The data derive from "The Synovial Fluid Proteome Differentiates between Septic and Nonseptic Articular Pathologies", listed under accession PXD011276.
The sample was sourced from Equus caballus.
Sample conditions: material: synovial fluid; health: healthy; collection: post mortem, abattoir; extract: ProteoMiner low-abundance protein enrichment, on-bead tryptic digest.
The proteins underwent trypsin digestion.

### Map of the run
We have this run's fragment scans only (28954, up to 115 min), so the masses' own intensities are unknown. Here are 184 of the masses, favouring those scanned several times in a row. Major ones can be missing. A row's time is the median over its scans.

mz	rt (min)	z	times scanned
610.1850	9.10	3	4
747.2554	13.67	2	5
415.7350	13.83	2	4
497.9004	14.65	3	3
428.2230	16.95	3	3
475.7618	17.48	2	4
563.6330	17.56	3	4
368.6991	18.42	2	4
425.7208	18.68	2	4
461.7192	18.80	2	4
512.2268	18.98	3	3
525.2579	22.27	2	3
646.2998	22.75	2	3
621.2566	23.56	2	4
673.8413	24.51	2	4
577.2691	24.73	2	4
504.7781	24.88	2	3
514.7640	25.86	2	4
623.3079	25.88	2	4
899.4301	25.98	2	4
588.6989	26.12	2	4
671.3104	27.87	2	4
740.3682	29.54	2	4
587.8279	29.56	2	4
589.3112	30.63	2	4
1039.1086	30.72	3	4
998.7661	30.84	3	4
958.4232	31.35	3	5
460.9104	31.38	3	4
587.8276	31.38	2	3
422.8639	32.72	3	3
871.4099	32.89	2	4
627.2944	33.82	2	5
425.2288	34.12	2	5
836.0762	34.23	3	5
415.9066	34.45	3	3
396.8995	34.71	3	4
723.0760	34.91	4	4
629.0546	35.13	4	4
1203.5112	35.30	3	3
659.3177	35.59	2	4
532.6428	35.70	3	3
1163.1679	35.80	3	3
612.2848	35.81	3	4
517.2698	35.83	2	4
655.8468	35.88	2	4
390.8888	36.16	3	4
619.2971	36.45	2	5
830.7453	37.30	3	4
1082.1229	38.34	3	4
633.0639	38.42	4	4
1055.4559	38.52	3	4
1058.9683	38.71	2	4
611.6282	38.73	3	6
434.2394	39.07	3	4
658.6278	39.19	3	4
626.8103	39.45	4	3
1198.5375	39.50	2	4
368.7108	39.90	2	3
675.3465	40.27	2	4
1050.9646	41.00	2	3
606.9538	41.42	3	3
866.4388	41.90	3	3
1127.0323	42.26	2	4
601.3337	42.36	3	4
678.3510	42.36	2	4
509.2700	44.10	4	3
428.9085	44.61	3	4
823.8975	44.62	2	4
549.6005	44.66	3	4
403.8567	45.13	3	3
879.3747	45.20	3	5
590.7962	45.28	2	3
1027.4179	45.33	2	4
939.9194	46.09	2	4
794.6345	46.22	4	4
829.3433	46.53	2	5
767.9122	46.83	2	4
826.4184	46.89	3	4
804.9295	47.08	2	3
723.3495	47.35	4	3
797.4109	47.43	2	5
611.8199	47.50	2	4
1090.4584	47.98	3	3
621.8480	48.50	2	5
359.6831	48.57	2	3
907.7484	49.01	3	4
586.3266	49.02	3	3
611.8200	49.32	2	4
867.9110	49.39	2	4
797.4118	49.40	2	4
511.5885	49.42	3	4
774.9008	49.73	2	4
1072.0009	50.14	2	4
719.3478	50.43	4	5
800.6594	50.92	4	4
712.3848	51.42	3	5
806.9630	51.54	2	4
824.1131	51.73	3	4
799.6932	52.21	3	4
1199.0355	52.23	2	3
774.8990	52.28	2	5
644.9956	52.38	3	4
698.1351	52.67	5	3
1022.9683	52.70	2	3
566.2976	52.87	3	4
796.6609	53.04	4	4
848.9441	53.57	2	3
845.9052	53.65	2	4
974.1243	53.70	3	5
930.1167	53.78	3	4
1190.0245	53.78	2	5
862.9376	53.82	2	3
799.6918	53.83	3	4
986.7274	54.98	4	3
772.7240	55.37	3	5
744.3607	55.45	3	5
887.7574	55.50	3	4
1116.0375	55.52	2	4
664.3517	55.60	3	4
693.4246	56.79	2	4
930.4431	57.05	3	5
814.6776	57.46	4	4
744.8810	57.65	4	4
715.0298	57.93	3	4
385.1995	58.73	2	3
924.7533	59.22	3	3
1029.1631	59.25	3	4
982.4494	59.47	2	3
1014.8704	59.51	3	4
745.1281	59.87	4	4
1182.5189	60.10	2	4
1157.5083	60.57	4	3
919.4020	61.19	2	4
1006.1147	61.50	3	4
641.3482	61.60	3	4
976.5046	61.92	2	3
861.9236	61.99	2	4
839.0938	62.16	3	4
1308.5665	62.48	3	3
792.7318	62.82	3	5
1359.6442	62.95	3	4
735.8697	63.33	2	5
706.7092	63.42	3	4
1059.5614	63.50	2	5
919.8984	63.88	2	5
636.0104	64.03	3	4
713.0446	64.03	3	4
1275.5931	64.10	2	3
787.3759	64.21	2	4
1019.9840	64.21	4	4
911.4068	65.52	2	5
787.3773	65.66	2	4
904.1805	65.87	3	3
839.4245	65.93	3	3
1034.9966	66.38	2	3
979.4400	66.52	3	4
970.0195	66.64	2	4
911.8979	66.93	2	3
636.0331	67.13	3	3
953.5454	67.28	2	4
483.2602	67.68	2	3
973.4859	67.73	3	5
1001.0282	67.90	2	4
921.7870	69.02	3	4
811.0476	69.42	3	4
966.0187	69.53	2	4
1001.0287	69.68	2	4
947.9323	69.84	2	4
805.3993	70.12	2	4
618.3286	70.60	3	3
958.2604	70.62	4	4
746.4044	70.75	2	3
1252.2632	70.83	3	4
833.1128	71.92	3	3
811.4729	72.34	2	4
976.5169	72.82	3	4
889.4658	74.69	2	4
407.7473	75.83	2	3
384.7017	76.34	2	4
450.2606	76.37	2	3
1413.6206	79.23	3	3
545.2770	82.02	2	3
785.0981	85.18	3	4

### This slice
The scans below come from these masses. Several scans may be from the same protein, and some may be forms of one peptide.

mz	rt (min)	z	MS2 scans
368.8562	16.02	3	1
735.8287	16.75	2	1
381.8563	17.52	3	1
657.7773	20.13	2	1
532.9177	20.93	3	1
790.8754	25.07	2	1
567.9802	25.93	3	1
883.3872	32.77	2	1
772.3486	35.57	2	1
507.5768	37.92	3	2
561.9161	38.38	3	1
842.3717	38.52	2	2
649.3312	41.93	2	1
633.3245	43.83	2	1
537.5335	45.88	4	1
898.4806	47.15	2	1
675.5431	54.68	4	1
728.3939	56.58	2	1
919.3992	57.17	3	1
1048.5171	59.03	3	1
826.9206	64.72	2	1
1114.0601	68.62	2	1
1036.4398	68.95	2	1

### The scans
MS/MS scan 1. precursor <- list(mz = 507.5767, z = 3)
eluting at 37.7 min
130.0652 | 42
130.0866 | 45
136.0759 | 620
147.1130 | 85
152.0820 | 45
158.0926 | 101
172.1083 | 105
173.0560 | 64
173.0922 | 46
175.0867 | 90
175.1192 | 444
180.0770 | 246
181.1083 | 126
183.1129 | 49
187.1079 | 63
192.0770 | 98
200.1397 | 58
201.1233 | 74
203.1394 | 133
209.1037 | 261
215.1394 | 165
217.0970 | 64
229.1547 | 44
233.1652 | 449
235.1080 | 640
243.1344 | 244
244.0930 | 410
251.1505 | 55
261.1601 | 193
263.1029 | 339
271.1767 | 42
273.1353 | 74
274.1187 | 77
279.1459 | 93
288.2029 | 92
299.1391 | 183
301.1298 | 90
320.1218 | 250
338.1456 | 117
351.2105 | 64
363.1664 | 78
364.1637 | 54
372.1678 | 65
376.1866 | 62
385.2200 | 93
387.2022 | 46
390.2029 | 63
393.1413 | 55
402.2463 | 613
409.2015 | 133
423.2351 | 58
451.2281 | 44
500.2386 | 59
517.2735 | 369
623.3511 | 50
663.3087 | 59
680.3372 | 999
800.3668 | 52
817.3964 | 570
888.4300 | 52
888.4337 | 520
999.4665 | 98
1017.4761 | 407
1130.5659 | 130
Ion assignments: 175.1192 -> y_1; 288.2029 -> y_2; 402.2463 -> y_3; 517.2735 -> y_4; 680.3372 -> y_5; 817.3964 -> y_6; 409.2015 -> y_6^2; 888.4337 -> y_7; 1017.4761 -> y_8; 1130.5659 -> y_9; 244.0930 -> b_3; 158.0926 -> y_1-NH3; 271.1767 -> y_2-NH3; 385.2200 -> y_3-NH3; 663.3087 -> y_5-NH3; 800.3668 -> y_6-NH3; 999.4665 -> y_8-H2O; 173.0560 -> int. GD; 181.1083 -> int. AH-CO; 209.1037 -> int. AH; 215.1394 -> int. LE-CO; 233.1652 -> int. FL-CO; 235.1080 -> int. DF-CO; 243.1344 -> int. LE; 261.1601 -> int. FL; 263.1029 -> int. DF; 273.1353 -> int. HY-CO; 301.1298 -> int. HY; 320.1218 -> int. GDF; 338.1456 -> int. EAH; 372.1678 -> int. AHY; 376.1866 -> int. DFL; 390.2029 -> int. FLE; 393.1413 -> int. YN(+0.98)N; 451.2281 -> int. LEAH; 136.0759 -> imm. Y
Suggested sequence: AGDFLEAHYN(+0.98)NLR (98%)

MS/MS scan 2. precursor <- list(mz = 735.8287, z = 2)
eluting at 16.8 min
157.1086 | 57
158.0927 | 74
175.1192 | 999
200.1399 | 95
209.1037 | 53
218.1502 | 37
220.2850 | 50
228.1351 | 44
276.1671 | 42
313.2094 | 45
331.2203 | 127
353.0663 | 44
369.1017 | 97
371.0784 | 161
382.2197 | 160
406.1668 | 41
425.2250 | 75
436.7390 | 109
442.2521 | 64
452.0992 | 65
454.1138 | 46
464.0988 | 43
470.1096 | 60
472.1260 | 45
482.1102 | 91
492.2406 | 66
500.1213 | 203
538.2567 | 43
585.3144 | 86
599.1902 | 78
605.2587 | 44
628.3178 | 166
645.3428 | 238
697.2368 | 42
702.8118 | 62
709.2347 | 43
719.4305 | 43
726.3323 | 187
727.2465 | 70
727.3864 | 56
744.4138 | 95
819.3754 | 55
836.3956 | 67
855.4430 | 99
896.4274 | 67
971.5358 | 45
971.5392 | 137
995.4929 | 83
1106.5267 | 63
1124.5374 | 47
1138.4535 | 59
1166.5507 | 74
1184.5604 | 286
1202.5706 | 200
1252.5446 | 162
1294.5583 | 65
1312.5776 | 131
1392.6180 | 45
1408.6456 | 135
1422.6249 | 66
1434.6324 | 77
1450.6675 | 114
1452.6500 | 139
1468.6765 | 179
Ion assignments: 175.1192 -> y_1; 331.2203 -> y_2; 645.3428 -> y_5; 744.4138 -> y_6; 436.7390 -> y_7^2; 971.5392 -> y_8; 1124.5374 -> y_9; 500.1213 -> b_5; 599.1902 -> b_6; 727.2465 -> b_7; 157.1086 -> y_1-H2O; 158.0927 -> y_1-NH3; 313.2094 -> y_2-H2O; 442.2521 -> y_3-H2O; 628.3178 -> y_5-NH3; 727.3864 -> y_6-NH3; 855.4430 -> y_7-NH3; 1106.5267 -> y_9-H2O; 482.1102 -> b_5-H2O; 709.2347 -> b_7-H2O; 472.1260 -> a_5; 200.1399 -> int. VQ-CO; 228.1351 -> int. VQ
Suggested sequence: SGSDEVQVGQERR with an aluminium ion in place of three protons (+23.958 Da); the site is not settled (90%)

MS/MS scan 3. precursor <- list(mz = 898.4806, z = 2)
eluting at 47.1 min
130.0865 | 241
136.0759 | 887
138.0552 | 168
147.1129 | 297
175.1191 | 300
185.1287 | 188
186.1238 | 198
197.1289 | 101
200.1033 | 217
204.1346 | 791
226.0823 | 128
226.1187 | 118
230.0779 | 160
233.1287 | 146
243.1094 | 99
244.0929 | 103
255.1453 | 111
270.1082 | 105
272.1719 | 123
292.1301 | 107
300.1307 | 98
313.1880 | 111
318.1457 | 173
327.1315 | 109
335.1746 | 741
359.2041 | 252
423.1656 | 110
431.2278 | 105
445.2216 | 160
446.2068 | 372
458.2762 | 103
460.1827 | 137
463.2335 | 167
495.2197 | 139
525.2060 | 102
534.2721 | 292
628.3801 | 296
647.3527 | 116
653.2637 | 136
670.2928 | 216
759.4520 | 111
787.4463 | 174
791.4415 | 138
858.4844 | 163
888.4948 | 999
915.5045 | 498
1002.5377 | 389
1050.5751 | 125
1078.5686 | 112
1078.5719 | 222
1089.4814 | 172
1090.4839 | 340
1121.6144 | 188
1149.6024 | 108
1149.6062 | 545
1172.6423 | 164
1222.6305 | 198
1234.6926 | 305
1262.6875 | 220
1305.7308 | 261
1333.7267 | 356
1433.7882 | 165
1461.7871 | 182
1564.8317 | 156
Ion assignments: 147.1129 -> y_1; 204.1346 -> y_2; 335.1746 -> y_3; 463.2335 -> y_4; 534.2721 -> y_5; 647.3527 -> y_6; 787.4463 -> b_7; 858.4844 -> b_8; 915.5045 -> b_9; 1078.5686 -> b_10; 1149.6062 -> b_11; 1262.6875 -> b_12; 1333.7267 -> b_13; 1461.7871 -> b_14; 130.0865 -> y_1-NH3; 186.1238 -> y_2-H2O; 318.1457 -> y_3-NH3; 445.2216 -> y_4-H2O; 446.2068 -> y_4-NH3; 759.4520 -> a_7; 1050.5751 -> a_10; 1121.6144 -> a_11; 1234.6926 -> a_12; 1305.7308 -> a_13; 1433.7882 -> a_14; 185.1287 -> int. AI; 200.1033 -> int. AQ; 292.1301 -> int. AGY; 313.1880 -> int. LAQ; 136.0759 -> imm. Y
Suggested sequence: RPYSVAIAGYALAQMGK (99%)
Further peaks fit a co-eluting peptide: AGGGGAGNQPQGPDASAEGLNPYGLVSPR [z=3] - 175.1191 -> y_1; 243.1094 -> b_4; 272.1719 -> y_2; 300.1307 -> b_5; 359.2041 -> y_3; 628.3801 -> y_6; 670.2928 -> b_9; 791.4415 -> y_7; 888.4948 -> y_8; 1002.5377 -> y_9; 1172.6423 -> y_11

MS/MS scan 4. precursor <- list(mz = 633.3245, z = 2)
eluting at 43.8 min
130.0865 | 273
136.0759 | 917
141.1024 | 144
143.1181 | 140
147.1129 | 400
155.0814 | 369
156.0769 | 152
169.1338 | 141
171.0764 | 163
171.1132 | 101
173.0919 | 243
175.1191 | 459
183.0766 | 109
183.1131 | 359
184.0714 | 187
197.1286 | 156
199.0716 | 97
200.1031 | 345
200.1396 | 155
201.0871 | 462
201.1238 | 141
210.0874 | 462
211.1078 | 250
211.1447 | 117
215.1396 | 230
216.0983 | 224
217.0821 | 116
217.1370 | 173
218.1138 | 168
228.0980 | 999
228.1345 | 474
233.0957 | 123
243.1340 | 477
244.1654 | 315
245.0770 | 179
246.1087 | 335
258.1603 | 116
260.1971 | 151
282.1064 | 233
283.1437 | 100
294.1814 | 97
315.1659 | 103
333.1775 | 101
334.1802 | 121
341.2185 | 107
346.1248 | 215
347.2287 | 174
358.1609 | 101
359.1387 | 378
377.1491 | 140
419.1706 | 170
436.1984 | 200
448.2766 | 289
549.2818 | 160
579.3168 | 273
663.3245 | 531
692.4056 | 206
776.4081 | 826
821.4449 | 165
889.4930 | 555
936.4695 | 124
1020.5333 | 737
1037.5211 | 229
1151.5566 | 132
Ion assignments: 175.1191 -> y_1; 436.1984 -> y_3; 549.2818 -> y_4; 663.3245 -> y_5; 776.4081 -> y_6; 889.4930 -> y_7; 1020.5333 -> y_8; 246.1087 -> b_2; 377.1491 -> b_3; 419.1706 -> y_3-NH3; 228.0980 -> b_2-H2O; 359.1387 -> b_3-H2O; 218.1138 -> a_2; 341.2185 -> int. ILN
Suggested sequence: (+57.02)-STMILNLC(+57.02)TR (70%); none of these (30%)

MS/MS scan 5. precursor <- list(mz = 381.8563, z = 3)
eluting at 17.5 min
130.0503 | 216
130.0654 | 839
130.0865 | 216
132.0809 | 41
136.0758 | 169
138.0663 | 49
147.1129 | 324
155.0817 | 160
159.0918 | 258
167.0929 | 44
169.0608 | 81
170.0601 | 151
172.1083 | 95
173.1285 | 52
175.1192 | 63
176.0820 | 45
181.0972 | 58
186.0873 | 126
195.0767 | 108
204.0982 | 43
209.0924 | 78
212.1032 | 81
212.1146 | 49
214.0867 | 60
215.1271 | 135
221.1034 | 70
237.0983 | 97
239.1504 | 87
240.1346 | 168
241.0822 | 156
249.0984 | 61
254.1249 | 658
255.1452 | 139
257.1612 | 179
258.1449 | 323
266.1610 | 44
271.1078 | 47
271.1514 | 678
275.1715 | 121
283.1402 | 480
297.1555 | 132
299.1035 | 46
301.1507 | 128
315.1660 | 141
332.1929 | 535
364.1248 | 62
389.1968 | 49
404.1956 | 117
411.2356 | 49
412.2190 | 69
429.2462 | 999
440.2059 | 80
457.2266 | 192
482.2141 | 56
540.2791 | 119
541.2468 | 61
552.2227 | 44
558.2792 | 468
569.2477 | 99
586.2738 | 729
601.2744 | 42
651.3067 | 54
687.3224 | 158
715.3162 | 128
Ion assignments: 147.1129 -> y_1; 275.1715 -> y_2; 332.1929 -> y_3; 429.2462 -> y_4; 215.1271 -> y_4^2; 271.1514 -> b_2; 457.2266 -> b_3; 586.2738 -> b_4; 715.3162 -> b_5; 130.0865 -> y_1-NH3; 257.1612 -> y_2-H2O; 258.1449 -> y_2-NH3; 315.1660 -> y_3-NH3; 411.2356 -> y_4-H2O; 412.2190 -> y_4-NH3; 540.2791 -> y_5-H2O; 254.1249 -> b_2-NH3; 440.2059 -> b_3-NH3; 569.2477 -> b_4-NH3; 558.2792 -> a_4; 687.3224 -> a_5; 155.0817 -> int. PG; 186.0873 -> int. GQ; 283.1402 -> int. PGQ; 601.2744 -> int. RWEE; 159.0918 -> imm. W
Suggested sequence: NRWEEPGQK (99%)

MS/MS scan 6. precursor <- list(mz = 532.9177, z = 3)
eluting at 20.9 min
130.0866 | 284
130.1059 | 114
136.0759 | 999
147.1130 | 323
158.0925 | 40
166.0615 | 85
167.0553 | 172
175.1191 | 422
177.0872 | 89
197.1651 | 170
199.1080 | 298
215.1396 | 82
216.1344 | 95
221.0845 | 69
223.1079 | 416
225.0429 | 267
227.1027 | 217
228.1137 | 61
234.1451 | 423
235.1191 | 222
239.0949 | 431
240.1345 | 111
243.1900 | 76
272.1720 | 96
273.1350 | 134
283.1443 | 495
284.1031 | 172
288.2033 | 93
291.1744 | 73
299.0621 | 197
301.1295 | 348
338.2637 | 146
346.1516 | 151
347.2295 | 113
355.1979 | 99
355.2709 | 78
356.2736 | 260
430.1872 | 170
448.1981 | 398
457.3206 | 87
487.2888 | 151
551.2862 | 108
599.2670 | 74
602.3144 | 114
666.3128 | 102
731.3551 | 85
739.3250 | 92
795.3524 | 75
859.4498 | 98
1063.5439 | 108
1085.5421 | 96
Ion assignments: 147.1130 -> y_1; 234.1451 -> y_2; 347.2295 -> y_3; 551.2862 -> y_5; 666.3128 -> y_6; 795.3524 -> y_7; 448.1981 -> b_3; 130.0866 -> y_1-NH3; 216.1344 -> y_2-H2O; 487.2888 -> y_5-CH4SO; 602.3144 -> y_6-CH4SO; 731.3551 -> y_7-CH4SO; 859.4498 -> y_8-CH4SO; 1085.5421 -> y_10-CH4SO; 430.1872 -> b_3-H2O; 283.1443 -> a_2; 355.1979 -> int. PEK; 599.2670 -> int. PEKED; 136.0759 -> imm. Y
Suggested sequence: FYHPEKEDGM(+15.99)LSK (99%)

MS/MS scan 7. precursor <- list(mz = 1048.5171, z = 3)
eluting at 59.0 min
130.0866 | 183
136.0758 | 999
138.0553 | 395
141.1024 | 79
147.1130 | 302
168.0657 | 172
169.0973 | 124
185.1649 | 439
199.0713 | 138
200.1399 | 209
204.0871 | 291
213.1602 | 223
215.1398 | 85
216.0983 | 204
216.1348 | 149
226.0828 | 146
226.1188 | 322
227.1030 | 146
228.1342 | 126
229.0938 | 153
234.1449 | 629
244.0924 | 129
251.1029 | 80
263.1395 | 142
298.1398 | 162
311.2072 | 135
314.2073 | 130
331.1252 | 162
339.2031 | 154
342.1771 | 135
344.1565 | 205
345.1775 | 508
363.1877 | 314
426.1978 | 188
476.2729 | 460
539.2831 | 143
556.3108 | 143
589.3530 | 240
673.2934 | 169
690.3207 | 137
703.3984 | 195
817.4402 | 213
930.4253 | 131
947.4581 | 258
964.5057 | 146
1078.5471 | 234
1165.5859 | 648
Ion assignments: 147.1130 -> y_1; 234.1449 -> y_2; 363.1877 -> y_3; 476.2729 -> y_4; 589.3530 -> y_5; 703.3984 -> y_6; 817.4402 -> y_7; 964.5057 -> y_8; 1078.5471 -> y_9; 1165.5859 -> y_10; 213.1602 -> b_2; 314.2073 -> b_3; 556.3108 -> b_5; 947.4581 -> b_8; 130.0866 -> y_1-NH3; 216.1348 -> y_2-H2O; 345.1775 -> y_3-H2O; 539.2831 -> b_5-NH3; 930.4253 -> b_8-NH3; 185.1649 -> a_2; 141.1024 -> int. PA-CO; 169.0973 -> int. PA; 200.1399 -> int. NI-CO; 215.1398 -> int. IT; 216.0983 -> int. TN; 226.0828 -> int. EN-H2O; 226.1188 -> int. PAG; 228.1342 -> int. NI; 229.0938 -> int. NN; 244.0924 -> int. EN; 251.1029 -> int. YS; 331.1252 -> int. SEN; 339.2031 -> int. PAGL; 342.1771 -> int. NNL; 344.1565 -> int. TNQ; 136.0758 -> imm. Y
Suggested sequence: VITNQYNNPAGLYSSENISNFNNLLESK (99%)

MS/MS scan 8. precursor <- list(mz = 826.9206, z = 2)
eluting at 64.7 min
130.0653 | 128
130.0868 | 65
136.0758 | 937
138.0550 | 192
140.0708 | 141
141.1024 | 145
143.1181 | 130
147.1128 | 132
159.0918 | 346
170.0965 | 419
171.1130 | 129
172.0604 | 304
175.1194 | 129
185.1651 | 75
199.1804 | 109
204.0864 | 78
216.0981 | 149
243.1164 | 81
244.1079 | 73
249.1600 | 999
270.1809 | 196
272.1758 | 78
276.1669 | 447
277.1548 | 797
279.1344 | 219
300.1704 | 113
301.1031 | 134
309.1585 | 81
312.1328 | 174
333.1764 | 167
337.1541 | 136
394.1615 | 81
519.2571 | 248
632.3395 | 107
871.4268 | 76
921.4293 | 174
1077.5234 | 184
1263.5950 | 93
Ion assignments: 147.1128 -> y_1; 333.1764 -> y_3; 519.2571 -> y_4; 632.3395 -> y_5; 921.4293 -> y_8; 1077.5234 -> y_10; 1263.5950 -> y_11; 277.1548 -> b_2; 130.0868 -> y_1-NH3; 249.1600 -> a_2; 244.1079 -> int. WG; 272.1758 -> int. IW-CO; 300.1704 -> int. IW; 136.0758 -> imm. Y; 159.0918 -> imm. W
Suggested sequence: YLIWGVSSDLWGEK (99%)

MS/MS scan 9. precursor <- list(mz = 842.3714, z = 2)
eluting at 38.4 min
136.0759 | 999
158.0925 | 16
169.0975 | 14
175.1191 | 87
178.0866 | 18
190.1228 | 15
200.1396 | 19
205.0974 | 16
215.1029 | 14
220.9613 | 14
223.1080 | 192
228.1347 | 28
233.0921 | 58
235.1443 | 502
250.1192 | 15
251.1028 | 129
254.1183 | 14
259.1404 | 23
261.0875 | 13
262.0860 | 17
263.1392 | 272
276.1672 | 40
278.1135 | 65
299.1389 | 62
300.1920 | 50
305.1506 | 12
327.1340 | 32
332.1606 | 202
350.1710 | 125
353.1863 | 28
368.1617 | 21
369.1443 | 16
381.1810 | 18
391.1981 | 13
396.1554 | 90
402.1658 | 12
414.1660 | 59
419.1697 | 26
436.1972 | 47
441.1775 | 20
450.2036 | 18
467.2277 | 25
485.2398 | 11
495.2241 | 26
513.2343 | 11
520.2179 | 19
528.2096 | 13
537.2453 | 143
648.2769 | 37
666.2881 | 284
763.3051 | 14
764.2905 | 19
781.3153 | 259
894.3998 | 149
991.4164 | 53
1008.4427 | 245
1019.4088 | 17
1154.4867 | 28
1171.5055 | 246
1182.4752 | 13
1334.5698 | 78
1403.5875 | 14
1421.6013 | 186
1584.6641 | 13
Ion assignments: 175.1191 -> y_1; 276.1672 -> y_2; 436.1972 -> y_3; 537.2453 -> y_4; 666.2881 -> y_5; 781.3153 -> y_6; 894.3998 -> y_7; 1008.4427 -> y_8; 1171.5055 -> y_9; 1334.5698 -> y_10; 1421.6013 -> y_11; 1584.6641 -> y_12; 263.1392 -> b_2; 350.1710 -> b_3; 513.2343 -> b_4; 158.0925 -> y_1-NH3; 259.1404 -> y_2-NH3; 419.1697 -> y_3-NH3; 520.2179 -> y_4-NH3; 648.2769 -> y_5-H2O; 763.3051 -> y_6-H2O; 764.2905 -> y_6-NH3; 991.4164 -> y_8-NH3; 1154.4867 -> y_9-NH3; 1403.5875 -> y_11-H2O; 332.1606 -> b_3-H2O; 495.2241 -> b_4-H2O; 235.1443 -> a_2; 485.2398 -> a_4; 200.1396 -> int. NL-CO; 223.1080 -> int. YS-CO; 228.1347 -> int. NL; 233.0921 -> int. YS-H2O; 250.1192 -> int. YN-CO; 251.1028 -> int. YS; 262.0860 -> int. TC(+57.02); 278.1135 -> int. YN; 299.1389 -> int. YY-CO; 327.1340 -> int. YY; 391.1981 -> int. YNL; 396.1554 -> int. YSY-H2O; 414.1660 -> int. YSY; 441.1775 -> int. YYN; 528.2096 -> int. SYYN; 136.0759 -> imm. Y
Suggested sequence: VYSYYNLDETC(+57.02)TR (99%)

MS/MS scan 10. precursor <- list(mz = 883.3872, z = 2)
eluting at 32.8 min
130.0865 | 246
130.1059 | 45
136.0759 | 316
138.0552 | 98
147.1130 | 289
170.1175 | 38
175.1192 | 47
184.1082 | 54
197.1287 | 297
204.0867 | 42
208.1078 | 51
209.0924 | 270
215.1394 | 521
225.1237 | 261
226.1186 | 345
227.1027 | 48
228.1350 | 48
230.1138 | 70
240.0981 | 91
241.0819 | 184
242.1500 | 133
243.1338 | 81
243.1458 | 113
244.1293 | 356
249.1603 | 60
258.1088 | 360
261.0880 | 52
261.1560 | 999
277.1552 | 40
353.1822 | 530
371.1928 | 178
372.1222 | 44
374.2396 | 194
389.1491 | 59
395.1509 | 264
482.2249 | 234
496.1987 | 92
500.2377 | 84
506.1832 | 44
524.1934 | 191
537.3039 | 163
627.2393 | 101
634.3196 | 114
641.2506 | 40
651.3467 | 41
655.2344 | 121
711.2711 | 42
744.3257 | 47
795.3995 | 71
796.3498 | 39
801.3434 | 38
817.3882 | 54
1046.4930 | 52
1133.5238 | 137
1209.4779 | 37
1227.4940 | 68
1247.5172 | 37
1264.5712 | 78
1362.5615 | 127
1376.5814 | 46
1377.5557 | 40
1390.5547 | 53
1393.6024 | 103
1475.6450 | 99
Ion assignments: none made
Suggested sequence: unidentified

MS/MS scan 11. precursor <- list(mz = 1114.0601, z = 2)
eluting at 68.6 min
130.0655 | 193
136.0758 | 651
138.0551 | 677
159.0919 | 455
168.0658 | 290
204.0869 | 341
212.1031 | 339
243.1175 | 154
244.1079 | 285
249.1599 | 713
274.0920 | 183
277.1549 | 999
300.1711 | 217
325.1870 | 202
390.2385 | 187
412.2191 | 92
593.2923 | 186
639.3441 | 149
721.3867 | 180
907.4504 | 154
Relative to scan 8, this peptide measures about 574.28 Da heavier. Recurring here: that scan's b_2. Shifted by that mass: scan 8's y_1 to 721.3867 (y_6 here), y_3 to 907.4504 (y_8 here).
Ion assignments: 593.2923 -> y_5; 721.3867 -> y_6; 907.4504 -> y_8; 277.1549 -> b_2; 390.2385 -> b_3; 249.1599 -> a_2; 212.1031 -> int. PN; 244.1079 -> int. WG; 300.1711 -> int. IW; 325.1870 -> int. PNI; 412.2191 -> int. GEKP; 136.0758 -> imm. Y; 159.0919 -> imm. W
Suggested sequence: YLIWGVSSDLWGEKPNISY (90%)

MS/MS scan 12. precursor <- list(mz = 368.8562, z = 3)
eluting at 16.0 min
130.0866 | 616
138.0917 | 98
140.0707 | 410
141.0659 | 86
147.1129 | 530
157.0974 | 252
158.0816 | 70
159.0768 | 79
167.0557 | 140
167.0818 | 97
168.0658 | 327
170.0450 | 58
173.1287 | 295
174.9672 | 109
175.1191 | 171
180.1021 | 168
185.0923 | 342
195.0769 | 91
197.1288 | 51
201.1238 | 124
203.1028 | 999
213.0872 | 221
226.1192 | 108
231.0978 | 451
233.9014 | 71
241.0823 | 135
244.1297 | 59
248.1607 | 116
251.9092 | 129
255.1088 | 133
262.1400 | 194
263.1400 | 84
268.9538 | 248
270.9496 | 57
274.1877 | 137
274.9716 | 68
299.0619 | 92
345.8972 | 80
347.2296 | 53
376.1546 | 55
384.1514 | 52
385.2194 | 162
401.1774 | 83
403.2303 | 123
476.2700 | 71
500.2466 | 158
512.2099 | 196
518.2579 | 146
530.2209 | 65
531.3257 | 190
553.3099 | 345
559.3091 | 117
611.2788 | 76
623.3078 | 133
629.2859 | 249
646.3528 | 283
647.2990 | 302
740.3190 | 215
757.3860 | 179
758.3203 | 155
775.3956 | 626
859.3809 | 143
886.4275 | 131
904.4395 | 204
Ion assignments: 147.1129 -> y_1; 262.1400 -> y_2; 531.3257 -> y_4; 646.3528 -> y_5; 775.3956 -> y_6; 904.4395 -> y_7; 201.1238 -> b_2; 130.0866 -> y_1-NH3; 244.1297 -> y_2-H2O; 757.3860 -> y_6-H2O; 886.4275 -> y_7-H2O; 173.1287 -> a_2; 385.2194 -> int. DRL; 401.1774 -> int. EDR; 500.2466 -> int. DRLD; 530.2209 -> int. EEDR
Suggested sequence: VTEEDRLDK (99%)

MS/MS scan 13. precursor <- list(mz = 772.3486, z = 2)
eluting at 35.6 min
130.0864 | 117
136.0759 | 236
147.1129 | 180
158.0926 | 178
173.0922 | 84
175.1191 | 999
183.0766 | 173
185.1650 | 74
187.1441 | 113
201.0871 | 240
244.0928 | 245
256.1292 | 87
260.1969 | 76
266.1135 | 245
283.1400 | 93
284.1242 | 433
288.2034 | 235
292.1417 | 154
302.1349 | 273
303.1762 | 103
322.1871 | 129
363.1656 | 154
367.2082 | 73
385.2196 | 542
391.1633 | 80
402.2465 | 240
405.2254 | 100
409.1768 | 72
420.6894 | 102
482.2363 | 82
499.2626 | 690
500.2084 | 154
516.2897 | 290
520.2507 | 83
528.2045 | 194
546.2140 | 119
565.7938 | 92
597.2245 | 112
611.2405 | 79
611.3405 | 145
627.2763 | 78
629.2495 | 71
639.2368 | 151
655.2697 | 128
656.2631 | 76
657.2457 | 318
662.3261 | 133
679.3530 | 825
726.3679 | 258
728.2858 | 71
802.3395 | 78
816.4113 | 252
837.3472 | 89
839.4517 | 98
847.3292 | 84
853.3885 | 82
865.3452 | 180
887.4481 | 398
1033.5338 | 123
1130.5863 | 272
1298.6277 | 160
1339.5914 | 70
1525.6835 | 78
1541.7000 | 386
Relative to scan 1, the neutral mass is about 22.97 Da heavier. Shared peaks include that scan's b_3, y_1, y_2 and y_3.
Ion assignments: 175.1191 -> y_1; 288.2034 -> y_2; 402.2465 -> y_3; 516.2897 -> y_4; 679.3530 -> y_5; 816.4113 -> y_6; 887.4481 -> y_7; 244.0928 -> b_3; 391.1633 -> b_4; 657.2457 -> b_6; 728.2858 -> b_7; 865.3452 -> b_8; 158.0926 -> y_1-NH3; 385.2196 -> y_3-NH3; 499.2626 -> y_4-NH3; 662.3261 -> y_5-NH3; 639.2368 -> b_6-H2O; 847.3292 -> b_8-H2O; 363.1656 -> a_4; 629.2495 -> a_6; 837.3472 -> a_8; 136.0759 -> imm. Y
Suggested sequence: AGDFLEAHYNNLR and an aluminium ion in place of three protons (+23.958 Da), position not fixed by the fragments (90%)

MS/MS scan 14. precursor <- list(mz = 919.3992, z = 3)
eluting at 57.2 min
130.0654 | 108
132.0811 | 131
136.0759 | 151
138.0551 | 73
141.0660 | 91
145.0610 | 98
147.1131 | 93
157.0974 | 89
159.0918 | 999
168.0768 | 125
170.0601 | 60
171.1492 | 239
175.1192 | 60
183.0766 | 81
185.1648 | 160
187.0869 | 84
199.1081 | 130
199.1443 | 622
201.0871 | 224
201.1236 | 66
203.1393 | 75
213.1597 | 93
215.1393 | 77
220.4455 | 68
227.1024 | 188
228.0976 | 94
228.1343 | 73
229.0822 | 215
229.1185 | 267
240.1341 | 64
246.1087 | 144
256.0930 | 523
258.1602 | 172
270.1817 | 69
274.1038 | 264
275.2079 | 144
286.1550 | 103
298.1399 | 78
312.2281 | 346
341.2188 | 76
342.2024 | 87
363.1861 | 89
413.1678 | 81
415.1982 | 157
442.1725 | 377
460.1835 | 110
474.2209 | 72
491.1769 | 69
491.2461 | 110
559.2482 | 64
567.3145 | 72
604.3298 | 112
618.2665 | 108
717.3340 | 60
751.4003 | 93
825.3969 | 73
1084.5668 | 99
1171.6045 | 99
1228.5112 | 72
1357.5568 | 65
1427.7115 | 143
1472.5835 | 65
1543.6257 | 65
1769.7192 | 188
Ion assignments: 147.1131 -> y_1; 275.2079 -> y_2; 567.3145 -> y_4; 825.3969 -> y_6; 1228.5112 -> y_9; 1357.5568 -> y_10; 1472.5835 -> y_11; 1543.6257 -> y_12; 1769.7192 -> y_14; 274.1038 -> b_2; 460.1835 -> b_3; 559.2482 -> b_4; 256.0930 -> b_2-H2O; 442.1725 -> b_3-H2O; 145.0610 -> a_1; 246.1087 -> a_2; 298.1399 -> int. PEA; 342.2024 -> int. VEL; 413.1678 -> int. PEAD; 415.1982 -> int. WVE; 136.0759 -> imm. Y; 159.0918 -> imm. W
Suggested sequence: (+57.02)-DTWVELWPEADEC(+57.02)QDEEYEKK (70%); none of these (30%)

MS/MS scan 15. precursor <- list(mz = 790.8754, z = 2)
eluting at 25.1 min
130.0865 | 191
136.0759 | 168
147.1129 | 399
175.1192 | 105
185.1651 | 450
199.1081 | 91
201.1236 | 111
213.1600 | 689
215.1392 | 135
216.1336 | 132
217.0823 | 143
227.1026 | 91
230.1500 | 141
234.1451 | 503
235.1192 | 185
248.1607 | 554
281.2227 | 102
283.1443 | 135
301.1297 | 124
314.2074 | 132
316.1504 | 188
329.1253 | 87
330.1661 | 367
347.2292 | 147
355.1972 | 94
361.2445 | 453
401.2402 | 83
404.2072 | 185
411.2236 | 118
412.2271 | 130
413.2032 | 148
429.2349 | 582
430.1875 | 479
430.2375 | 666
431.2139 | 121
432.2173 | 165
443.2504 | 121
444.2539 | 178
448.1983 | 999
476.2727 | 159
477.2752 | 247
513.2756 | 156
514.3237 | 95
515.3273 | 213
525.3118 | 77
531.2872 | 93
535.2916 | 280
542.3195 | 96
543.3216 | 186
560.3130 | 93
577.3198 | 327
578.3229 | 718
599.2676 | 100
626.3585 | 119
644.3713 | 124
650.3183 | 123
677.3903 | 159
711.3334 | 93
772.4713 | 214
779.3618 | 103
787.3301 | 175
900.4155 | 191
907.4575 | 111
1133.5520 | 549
Against scan 6, this peptide measures about 16.00 Da lighter. Recurring here: that scan's b_3, y_1, y_2 and y_3. Moved by the same mass: that scan's y_5 to 535.2916, y_6 to 650.3183, y_7 to 779.3618.
Ion assignments: 147.1129 -> y_1; 234.1451 -> y_2; 347.2292 -> y_3; 535.2916 -> y_5; 650.3183 -> y_6; 779.3618 -> y_7; 907.4575 -> y_8; 1133.5520 -> y_10; 448.1983 -> b_3; 130.0865 -> y_1-NH3; 216.1336 -> y_2-H2O; 430.1875 -> b_3-H2O; 283.1443 -> a_2; 355.1972 -> int. PEK; 599.2676 -> int. PEKED; 136.0759 -> imm. Y
Suggested sequence: FYHPEKEDGMLSK (99%)

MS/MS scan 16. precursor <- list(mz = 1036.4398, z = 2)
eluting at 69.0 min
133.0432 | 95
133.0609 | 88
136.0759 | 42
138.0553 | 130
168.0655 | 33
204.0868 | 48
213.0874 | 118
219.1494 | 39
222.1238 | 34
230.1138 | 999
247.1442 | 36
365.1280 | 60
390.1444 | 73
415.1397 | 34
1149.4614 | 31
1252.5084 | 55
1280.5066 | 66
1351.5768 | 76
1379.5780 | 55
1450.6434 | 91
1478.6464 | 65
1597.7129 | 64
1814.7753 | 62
Ion assignments: 133.0609 -> y_1; 230.1138 -> y_2; 390.1444 -> y_3; 415.1397 -> b_3; 1149.4614 -> b_10; 1280.5066 -> b_11; 1379.5780 -> b_12; 1478.6464 -> b_13; 213.0874 -> y_2-NH3; 1252.5084 -> a_11; 1351.5768 -> a_12; 1450.6434 -> a_13; 219.1494 -> int. VF-CO; 247.1442 -> int. VF; 365.1280 -> int. FGC(+57.02); 133.0432 -> imm. C(cam)
Suggested sequence: C(+39.99)RDLGSFSENMVVFGC(+57.02)PN (40%); none of these (60%)

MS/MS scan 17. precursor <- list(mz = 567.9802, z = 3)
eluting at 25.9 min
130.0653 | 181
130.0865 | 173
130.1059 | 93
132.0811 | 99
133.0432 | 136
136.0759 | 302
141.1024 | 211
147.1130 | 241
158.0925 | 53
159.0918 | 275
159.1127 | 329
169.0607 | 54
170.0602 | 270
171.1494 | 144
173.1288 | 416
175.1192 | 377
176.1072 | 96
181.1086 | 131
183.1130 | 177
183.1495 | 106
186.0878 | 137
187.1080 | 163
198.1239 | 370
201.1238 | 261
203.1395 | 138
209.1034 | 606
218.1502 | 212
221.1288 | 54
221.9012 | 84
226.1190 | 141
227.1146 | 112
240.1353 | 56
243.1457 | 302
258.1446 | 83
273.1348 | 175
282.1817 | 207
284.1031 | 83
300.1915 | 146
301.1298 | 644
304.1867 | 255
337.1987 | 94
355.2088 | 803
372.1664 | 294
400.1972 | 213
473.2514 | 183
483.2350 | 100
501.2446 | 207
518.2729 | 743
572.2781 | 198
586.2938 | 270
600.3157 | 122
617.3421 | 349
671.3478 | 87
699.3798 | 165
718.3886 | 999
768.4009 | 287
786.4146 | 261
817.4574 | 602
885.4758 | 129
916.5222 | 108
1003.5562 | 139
Ion assignments: 147.1130 -> y_1; 218.1502 -> y_2; 355.2088 -> y_3; 518.2729 -> y_4; 617.3421 -> y_5; 718.3886 -> y_6; 817.4574 -> y_7; 916.5222 -> y_8; 1003.5562 -> y_9; 243.1457 -> b_2; 586.2938 -> b_6; 699.3798 -> b_7; 786.4146 -> b_8; 885.4758 -> b_9; 130.0865 -> y_1-NH3; 201.1238 -> y_2-NH3; 337.1987 -> y_3-H2O; 501.2446 -> y_4-NH3; 600.3157 -> y_5-NH3; 226.1190 -> b_2-NH3; 768.4009 -> b_8-H2O; 158.0925 -> int. GQ-CO; 159.1127 -> int. SV-CO; 181.1086 -> int. HA-CO; 186.0878 -> int. GQ; 187.1080 -> int. SV; 209.1034 -> int. HA; 273.1348 -> int. YH-CO; 282.1817 -> int. LSV-H2O; 300.1915 -> int. LSV; 301.1298 -> int. YH; 372.1664 -> int. YHA; 400.1972 -> int. VYH; 136.0759 -> imm. Y
Suggested sequence: (+57.02)-GKGQGTLSVVTVYHAK (55%); GK(+57.02)GQGTLSVVTVYHAK (10%); none of these (35%)

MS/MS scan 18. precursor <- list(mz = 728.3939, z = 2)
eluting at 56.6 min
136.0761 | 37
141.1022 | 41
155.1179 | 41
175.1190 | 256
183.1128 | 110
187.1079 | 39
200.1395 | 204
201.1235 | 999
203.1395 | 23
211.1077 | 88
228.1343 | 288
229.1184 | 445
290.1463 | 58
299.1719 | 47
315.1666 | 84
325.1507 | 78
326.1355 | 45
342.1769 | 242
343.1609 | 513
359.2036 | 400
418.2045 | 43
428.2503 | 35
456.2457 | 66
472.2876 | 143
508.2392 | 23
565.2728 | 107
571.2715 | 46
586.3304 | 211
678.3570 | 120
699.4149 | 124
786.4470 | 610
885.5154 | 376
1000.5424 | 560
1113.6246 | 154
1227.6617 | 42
Ion assignments: 175.1190 -> y_1; 359.2036 -> y_3; 472.2876 -> y_4; 586.3304 -> y_5; 699.4149 -> y_6; 786.4470 -> y_7; 885.5154 -> y_8; 1000.5424 -> y_9; 1113.6246 -> y_10; 1227.6617 -> y_11; 229.1184 -> b_2; 343.1609 -> b_3; 456.2457 -> b_4; 571.2715 -> b_5; 342.1769 -> y_3-NH3; 211.1077 -> b_2-H2O; 325.1507 -> b_3-H2O; 326.1355 -> b_3-NH3; 201.1235 -> a_2; 315.1666 -> a_3; 428.2503 -> a_4; 187.1079 -> int. VS; 200.1395 -> int. LN-CO; 228.1343 -> int. LN
Suggested sequence: DLNLDVSINLPSR (99%)

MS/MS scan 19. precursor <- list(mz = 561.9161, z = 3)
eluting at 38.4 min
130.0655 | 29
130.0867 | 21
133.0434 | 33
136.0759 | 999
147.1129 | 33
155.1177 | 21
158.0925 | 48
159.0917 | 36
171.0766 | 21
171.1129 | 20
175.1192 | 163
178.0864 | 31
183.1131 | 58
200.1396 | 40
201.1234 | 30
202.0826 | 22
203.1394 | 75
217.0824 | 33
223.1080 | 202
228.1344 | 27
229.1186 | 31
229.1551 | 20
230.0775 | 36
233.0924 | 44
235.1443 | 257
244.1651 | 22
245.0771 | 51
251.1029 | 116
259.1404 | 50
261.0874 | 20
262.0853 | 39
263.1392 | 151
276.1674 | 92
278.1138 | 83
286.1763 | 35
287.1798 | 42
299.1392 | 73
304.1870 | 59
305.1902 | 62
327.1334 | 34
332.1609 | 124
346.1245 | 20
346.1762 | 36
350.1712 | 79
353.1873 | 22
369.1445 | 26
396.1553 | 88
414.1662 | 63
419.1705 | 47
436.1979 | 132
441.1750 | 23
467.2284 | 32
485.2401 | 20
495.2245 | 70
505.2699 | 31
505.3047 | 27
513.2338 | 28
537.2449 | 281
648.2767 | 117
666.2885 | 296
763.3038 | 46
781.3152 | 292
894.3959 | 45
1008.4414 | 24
Same neutral mass as scan 9, in a different charge state and at about the same time. Shared peaks include that scan's y_1, y_2, y_3, y_4, y_5, y_6, y_7 and y_8.
Ion assignments: 175.1192 -> y_1; 276.1674 -> y_2; 436.1979 -> y_3; 537.2449 -> y_4; 666.2885 -> y_5; 781.3152 -> y_6; 894.3959 -> y_7; 1008.4414 -> y_8; 263.1392 -> b_2; 350.1712 -> b_3; 513.2338 -> b_4; 158.0925 -> y_1-NH3; 259.1404 -> y_2-NH3; 419.1705 -> y_3-NH3; 648.2767 -> y_5-H2O; 763.3038 -> y_6-H2O; 332.1609 -> b_3-H2O; 495.2245 -> b_4-H2O; 235.1443 -> a_2; 485.2401 -> a_4; 200.1396 -> int. NL-CO; 201.1234 -> int. LD-CO; 217.0824 -> int. DE-CO; 223.1080 -> int. YS-CO; 228.1344 -> int. NL; 229.1186 -> int. LD; 233.0924 -> int. YS-H2O; 245.0771 -> int. DE; 251.1029 -> int. YS; 262.0853 -> int. TC(+57.02); 278.1138 -> int. YN; 299.1392 -> int. YY-CO; 327.1334 -> int. YY; 346.1245 -> int. DET; 396.1553 -> int. YSY-H2O; 414.1662 -> int. YSY; 441.1750 -> int. YYN; 133.0434 -> imm. C(cam); 136.0759 -> imm. Y
Suggested sequence: VYSYYNLDETC(+57.02)TR (99%)

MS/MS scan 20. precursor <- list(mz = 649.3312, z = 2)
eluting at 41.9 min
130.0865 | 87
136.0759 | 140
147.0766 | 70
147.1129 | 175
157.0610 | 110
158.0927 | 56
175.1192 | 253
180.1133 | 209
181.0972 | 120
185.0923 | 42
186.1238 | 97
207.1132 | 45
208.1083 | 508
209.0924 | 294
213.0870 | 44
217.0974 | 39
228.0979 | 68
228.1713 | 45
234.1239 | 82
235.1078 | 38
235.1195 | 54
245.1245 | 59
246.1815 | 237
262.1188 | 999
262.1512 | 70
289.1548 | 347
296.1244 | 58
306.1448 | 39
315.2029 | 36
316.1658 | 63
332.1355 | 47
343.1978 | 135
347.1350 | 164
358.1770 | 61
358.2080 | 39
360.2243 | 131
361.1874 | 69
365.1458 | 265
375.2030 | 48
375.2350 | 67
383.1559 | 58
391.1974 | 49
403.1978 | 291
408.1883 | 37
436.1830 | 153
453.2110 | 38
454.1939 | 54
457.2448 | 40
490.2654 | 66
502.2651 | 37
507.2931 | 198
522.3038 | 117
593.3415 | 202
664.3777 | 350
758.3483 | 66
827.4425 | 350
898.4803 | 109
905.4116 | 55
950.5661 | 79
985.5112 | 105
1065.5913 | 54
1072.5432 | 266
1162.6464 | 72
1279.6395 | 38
Ion assignments: 175.1192 -> y_1; 262.1512 -> y_2; 375.2350 -> y_3; 522.3038 -> y_4; 593.3415 -> y_5; 664.3777 -> y_6; 827.4425 -> y_7; 898.4803 -> y_8; 985.5112 -> y_9; 1072.5432 -> y_10; 158.0927 -> y_1-NH3; 245.1245 -> y_2-NH3; 358.2080 -> y_3-NH3; 208.1083 -> b_2-H2O; 209.0924 -> b_2-NH3; 296.1244 -> b_3-NH3; 383.1559 -> b_4-NH3; 453.2110 -> b_5-H2O; 454.1939 -> b_5-NH3; 758.3483 -> b_8-H2O; 905.4116 -> b_9-H2O; 306.1448 -> int. AYA; 136.0759 -> imm. Y
Suggested sequence: QPSSAYAAFLSR (99%)

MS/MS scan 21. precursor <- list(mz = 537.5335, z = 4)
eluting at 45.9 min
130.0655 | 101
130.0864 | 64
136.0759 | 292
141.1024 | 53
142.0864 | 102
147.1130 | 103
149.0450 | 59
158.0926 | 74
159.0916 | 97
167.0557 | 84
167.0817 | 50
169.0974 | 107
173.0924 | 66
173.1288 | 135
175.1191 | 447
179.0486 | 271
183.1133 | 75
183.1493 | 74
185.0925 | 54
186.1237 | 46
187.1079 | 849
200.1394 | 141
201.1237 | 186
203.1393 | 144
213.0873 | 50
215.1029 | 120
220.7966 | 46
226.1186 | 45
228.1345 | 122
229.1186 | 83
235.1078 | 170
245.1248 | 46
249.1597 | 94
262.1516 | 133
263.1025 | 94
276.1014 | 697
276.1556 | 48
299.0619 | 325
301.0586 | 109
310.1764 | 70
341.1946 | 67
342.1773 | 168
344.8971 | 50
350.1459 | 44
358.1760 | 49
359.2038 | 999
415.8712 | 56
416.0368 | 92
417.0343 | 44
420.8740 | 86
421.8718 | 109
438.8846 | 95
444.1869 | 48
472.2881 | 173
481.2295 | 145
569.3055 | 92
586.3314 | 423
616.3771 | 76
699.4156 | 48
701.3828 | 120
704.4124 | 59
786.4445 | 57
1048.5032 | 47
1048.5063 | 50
Against scan 18, this peptide measures about 691.33 Da heavier. The peaks in common include scan 18's y_1, y_3, y_4, y_5, y_6 and y_7.
Ion assignments: 175.1191 -> y_1; 262.1516 -> y_2; 359.2038 -> y_3; 472.2881 -> y_4; 586.3314 -> y_5; 699.4156 -> y_6; 786.4445 -> y_7; 215.1029 -> b_2; 158.0926 -> y_1-NH3; 245.1248 -> y_2-NH3; 341.1946 -> y_3-H2O; 342.1773 -> y_3-NH3; 228.1345 -> y_4-NH3^2; 569.3055 -> y_5-NH3; 187.1079 -> a_2; 167.0817 -> int. PS-H2O; 173.1288 -> int. SI-CO; 183.1133 -> int. SI-H2O; 185.0925 -> int. PS; 201.1237 -> int. SI; 213.0873 -> int. PD; 229.1186 -> int. DL; 350.1459 -> int. PDH
Suggested sequence: DVPDHKDLNLDVSINLPSR (90%)

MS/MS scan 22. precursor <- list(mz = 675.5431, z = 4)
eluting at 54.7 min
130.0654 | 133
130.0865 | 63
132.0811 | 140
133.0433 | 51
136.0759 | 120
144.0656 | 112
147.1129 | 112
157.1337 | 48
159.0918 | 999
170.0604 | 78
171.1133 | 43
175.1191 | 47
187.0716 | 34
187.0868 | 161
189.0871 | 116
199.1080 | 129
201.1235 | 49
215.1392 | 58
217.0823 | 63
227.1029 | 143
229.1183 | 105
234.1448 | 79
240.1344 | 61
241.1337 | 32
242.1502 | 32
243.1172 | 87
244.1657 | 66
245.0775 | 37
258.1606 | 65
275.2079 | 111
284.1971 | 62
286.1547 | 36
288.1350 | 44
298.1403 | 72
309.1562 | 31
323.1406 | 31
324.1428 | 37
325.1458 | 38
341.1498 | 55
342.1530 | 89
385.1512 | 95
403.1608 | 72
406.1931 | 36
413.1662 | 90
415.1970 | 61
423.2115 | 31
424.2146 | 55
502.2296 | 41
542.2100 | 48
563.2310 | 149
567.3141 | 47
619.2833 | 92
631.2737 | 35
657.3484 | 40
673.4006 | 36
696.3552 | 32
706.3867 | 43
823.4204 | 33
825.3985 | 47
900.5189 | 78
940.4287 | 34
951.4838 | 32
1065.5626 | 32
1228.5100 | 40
Ion assignments: 147.1129 -> y_1; 275.2079 -> y_2; 567.3141 -> y_4; 696.3552 -> y_5; 825.3985 -> y_6; 940.4287 -> y_7; 1228.5100 -> y_9; 217.0823 -> b_2; 403.1608 -> b_3; 502.2296 -> b_4; 631.2737 -> b_5; 130.0865 -> y_1-NH3; 385.1512 -> b_3-H2O; 189.0871 -> a_2; 298.1403 -> int. PEA; 413.1662 -> int. PEAD; 415.1970 -> int. WVE; 542.2100 -> int. PEADE; 133.0433 -> imm. C(cam); 136.0759 -> imm. Y; 159.0918 -> imm. W
Suggested sequence: DTWVELWPEADEC(+57.02)QDEEYEKK (99%)

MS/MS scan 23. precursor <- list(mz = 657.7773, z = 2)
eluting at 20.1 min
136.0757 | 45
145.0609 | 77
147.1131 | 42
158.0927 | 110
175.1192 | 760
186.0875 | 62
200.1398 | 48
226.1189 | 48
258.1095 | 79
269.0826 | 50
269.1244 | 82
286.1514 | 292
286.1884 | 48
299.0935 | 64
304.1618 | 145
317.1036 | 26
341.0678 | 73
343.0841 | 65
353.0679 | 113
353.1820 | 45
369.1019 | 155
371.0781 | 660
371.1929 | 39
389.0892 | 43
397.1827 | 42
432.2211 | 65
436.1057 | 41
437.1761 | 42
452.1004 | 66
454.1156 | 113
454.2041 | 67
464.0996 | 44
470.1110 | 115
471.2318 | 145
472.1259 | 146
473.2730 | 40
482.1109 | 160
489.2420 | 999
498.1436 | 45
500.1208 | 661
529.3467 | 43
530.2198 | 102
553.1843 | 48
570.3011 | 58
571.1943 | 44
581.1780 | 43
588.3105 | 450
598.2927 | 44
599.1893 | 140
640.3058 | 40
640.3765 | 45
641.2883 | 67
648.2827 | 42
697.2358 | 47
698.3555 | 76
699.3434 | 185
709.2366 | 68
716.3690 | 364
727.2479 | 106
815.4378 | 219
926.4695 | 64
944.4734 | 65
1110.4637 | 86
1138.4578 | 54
Against scan 2, the neutral mass is about 156.10 Da lighter. The peaks in common include that scan's b_5, b_6, b_7 and y_1. Moved by the same mass: scan 2's y_5 to 489.2420 (y_4 here), y_6 to 588.3105 (y_5 here), y_8 to 815.4378 (y_7 here).
Ion assignments: 175.1192 -> y_1; 304.1618 -> y_2; 432.2211 -> y_3; 489.2420 -> y_4; 588.3105 -> y_5; 716.3690 -> y_6; 815.4378 -> y_7; 944.4734 -> y_8; 145.0609 -> b_2; 371.0781 -> b_4; 500.1208 -> b_5; 599.1893 -> b_6; 727.2479 -> b_7; 158.0927 -> y_1-NH3; 286.1514 -> y_2-H2O; 471.2318 -> y_4-H2O; 570.3011 -> y_5-H2O; 698.3555 -> y_6-H2O; 699.3434 -> y_6-NH3; 926.4695 -> y_8-H2O; 353.0679 -> b_4-H2O; 482.1109 -> b_5-H2O; 581.1780 -> b_6-H2O; 709.2366 -> b_7-H2O; 343.0841 -> a_4; 472.1259 -> a_5; 571.1943 -> a_6; 186.0875 -> int. GQ; 258.1095 -> int. QE
Suggested sequence: SGSDEVQVGQER, carrying an aluminium ion in place of three protons (+23.958 Da) at an undetermined site (90%)

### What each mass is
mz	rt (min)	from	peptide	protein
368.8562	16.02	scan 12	VTEEDRLDK	Complement C3 (A0A9L0RG95)
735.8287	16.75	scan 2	SGSDEVQVGQERR with an aluminium ion in place of three protons (+23.958 Da) (unlocalised)	Complement C3 (A0A9L0RG95)
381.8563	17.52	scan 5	NRWEEPGQK	Complement C3 (A0A9L0RG95)
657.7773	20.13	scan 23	SGSDEVQVGQER + an aluminium ion in place of three protons (+23.958 Da) (site open)	Complement C3 (A0A9L0RG95)
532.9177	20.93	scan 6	FYHPEKEDGM(+15.99)LSK	Complement C3 (A0A9L0RG95)
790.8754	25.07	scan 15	FYHPEKEDGMLSK	Complement C3 (A0A9L0RG95)
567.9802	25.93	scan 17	(+57.02)-GKGQGTLSVVTVYHAK (uncertain)	Complement C3 (A0A9L0RG95), if the peptide is right
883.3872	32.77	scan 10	not assigned	-
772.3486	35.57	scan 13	AGDFLEAHYNNLR with an aluminium ion in place of three protons (+23.958 Da); the site is not settled	Complement C3 (A0A9L0RG95)
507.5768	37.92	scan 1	AGDFLEAHYN(+0.98)NLR	Complement C3 (A0A9L0RG95)
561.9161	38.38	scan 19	VYSYYNLDETC(+57.02)TR	Complement C3 (A0A9L0RG95)
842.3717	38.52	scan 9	VYSYYNLDETC(+57.02)TR	Complement C3 (A0A9L0RG95)
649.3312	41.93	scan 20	QPSSAYAAFLSR	Complement C3 (A0A9L0RG95)
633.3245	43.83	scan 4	(+57.02)-STMILNLC(+57.02)TR (uncertain)	Complement C3 (A0A9L0RG95), if the peptide is right
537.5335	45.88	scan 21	DVPDHKDLNLDVSINLPSR	Complement C3 (A0A9L0RG95) (or a close relative)
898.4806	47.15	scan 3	RPYSVAIAGYALAQMGK	Complement C3 (A0A9L0RG95)
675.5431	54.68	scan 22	DTWVELWPEADEC(+57.02)QDEEYEKK	Complement C3 (A0A9L0RG95)
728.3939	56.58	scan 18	DLNLDVSINLPSR	Complement C3 (A0A9L0RG95)
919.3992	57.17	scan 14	(+57.02)-DTWVELWPEADEC(+57.02)QDEEYEKK (uncertain)	Complement C3 (A0A9L0RG95), if the peptide is right
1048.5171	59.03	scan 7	VITNQYNNPAGLYSSENISNFNNLLESK	PDLIM1
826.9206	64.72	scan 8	YLIWGVSSDLWGEK	Complement C3 (A0A9L0RG95)
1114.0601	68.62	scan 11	YLIWGVSSDLWGEKPNISY	Complement C3 (A0A9L0RG95)
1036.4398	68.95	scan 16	C(+39.99)RDLGSFSENMVVFGC(+57.02)PN (only a guess)	Complement C3 (A0A9L0RG95), if the peptide is right

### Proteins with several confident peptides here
- Scans 1, 2, 3, 5, 6, 8, 9, 11, 12, 13, 15, 18, 19, 20, 21, 22 and 23: 14 peptides of Complement C3 (C3, A0A9L0RG95). These scans cover residues 1134-1145, 1245-1274, 1291-1299, 1358-1376, 1552-1577, 1600-1608, 1644-1656, 1675-1693 and 1698-1718 of its 1736 residues. 1 of the peptides could also come from a close relative. Scans 4, 14, 16 and 17 may belong here too.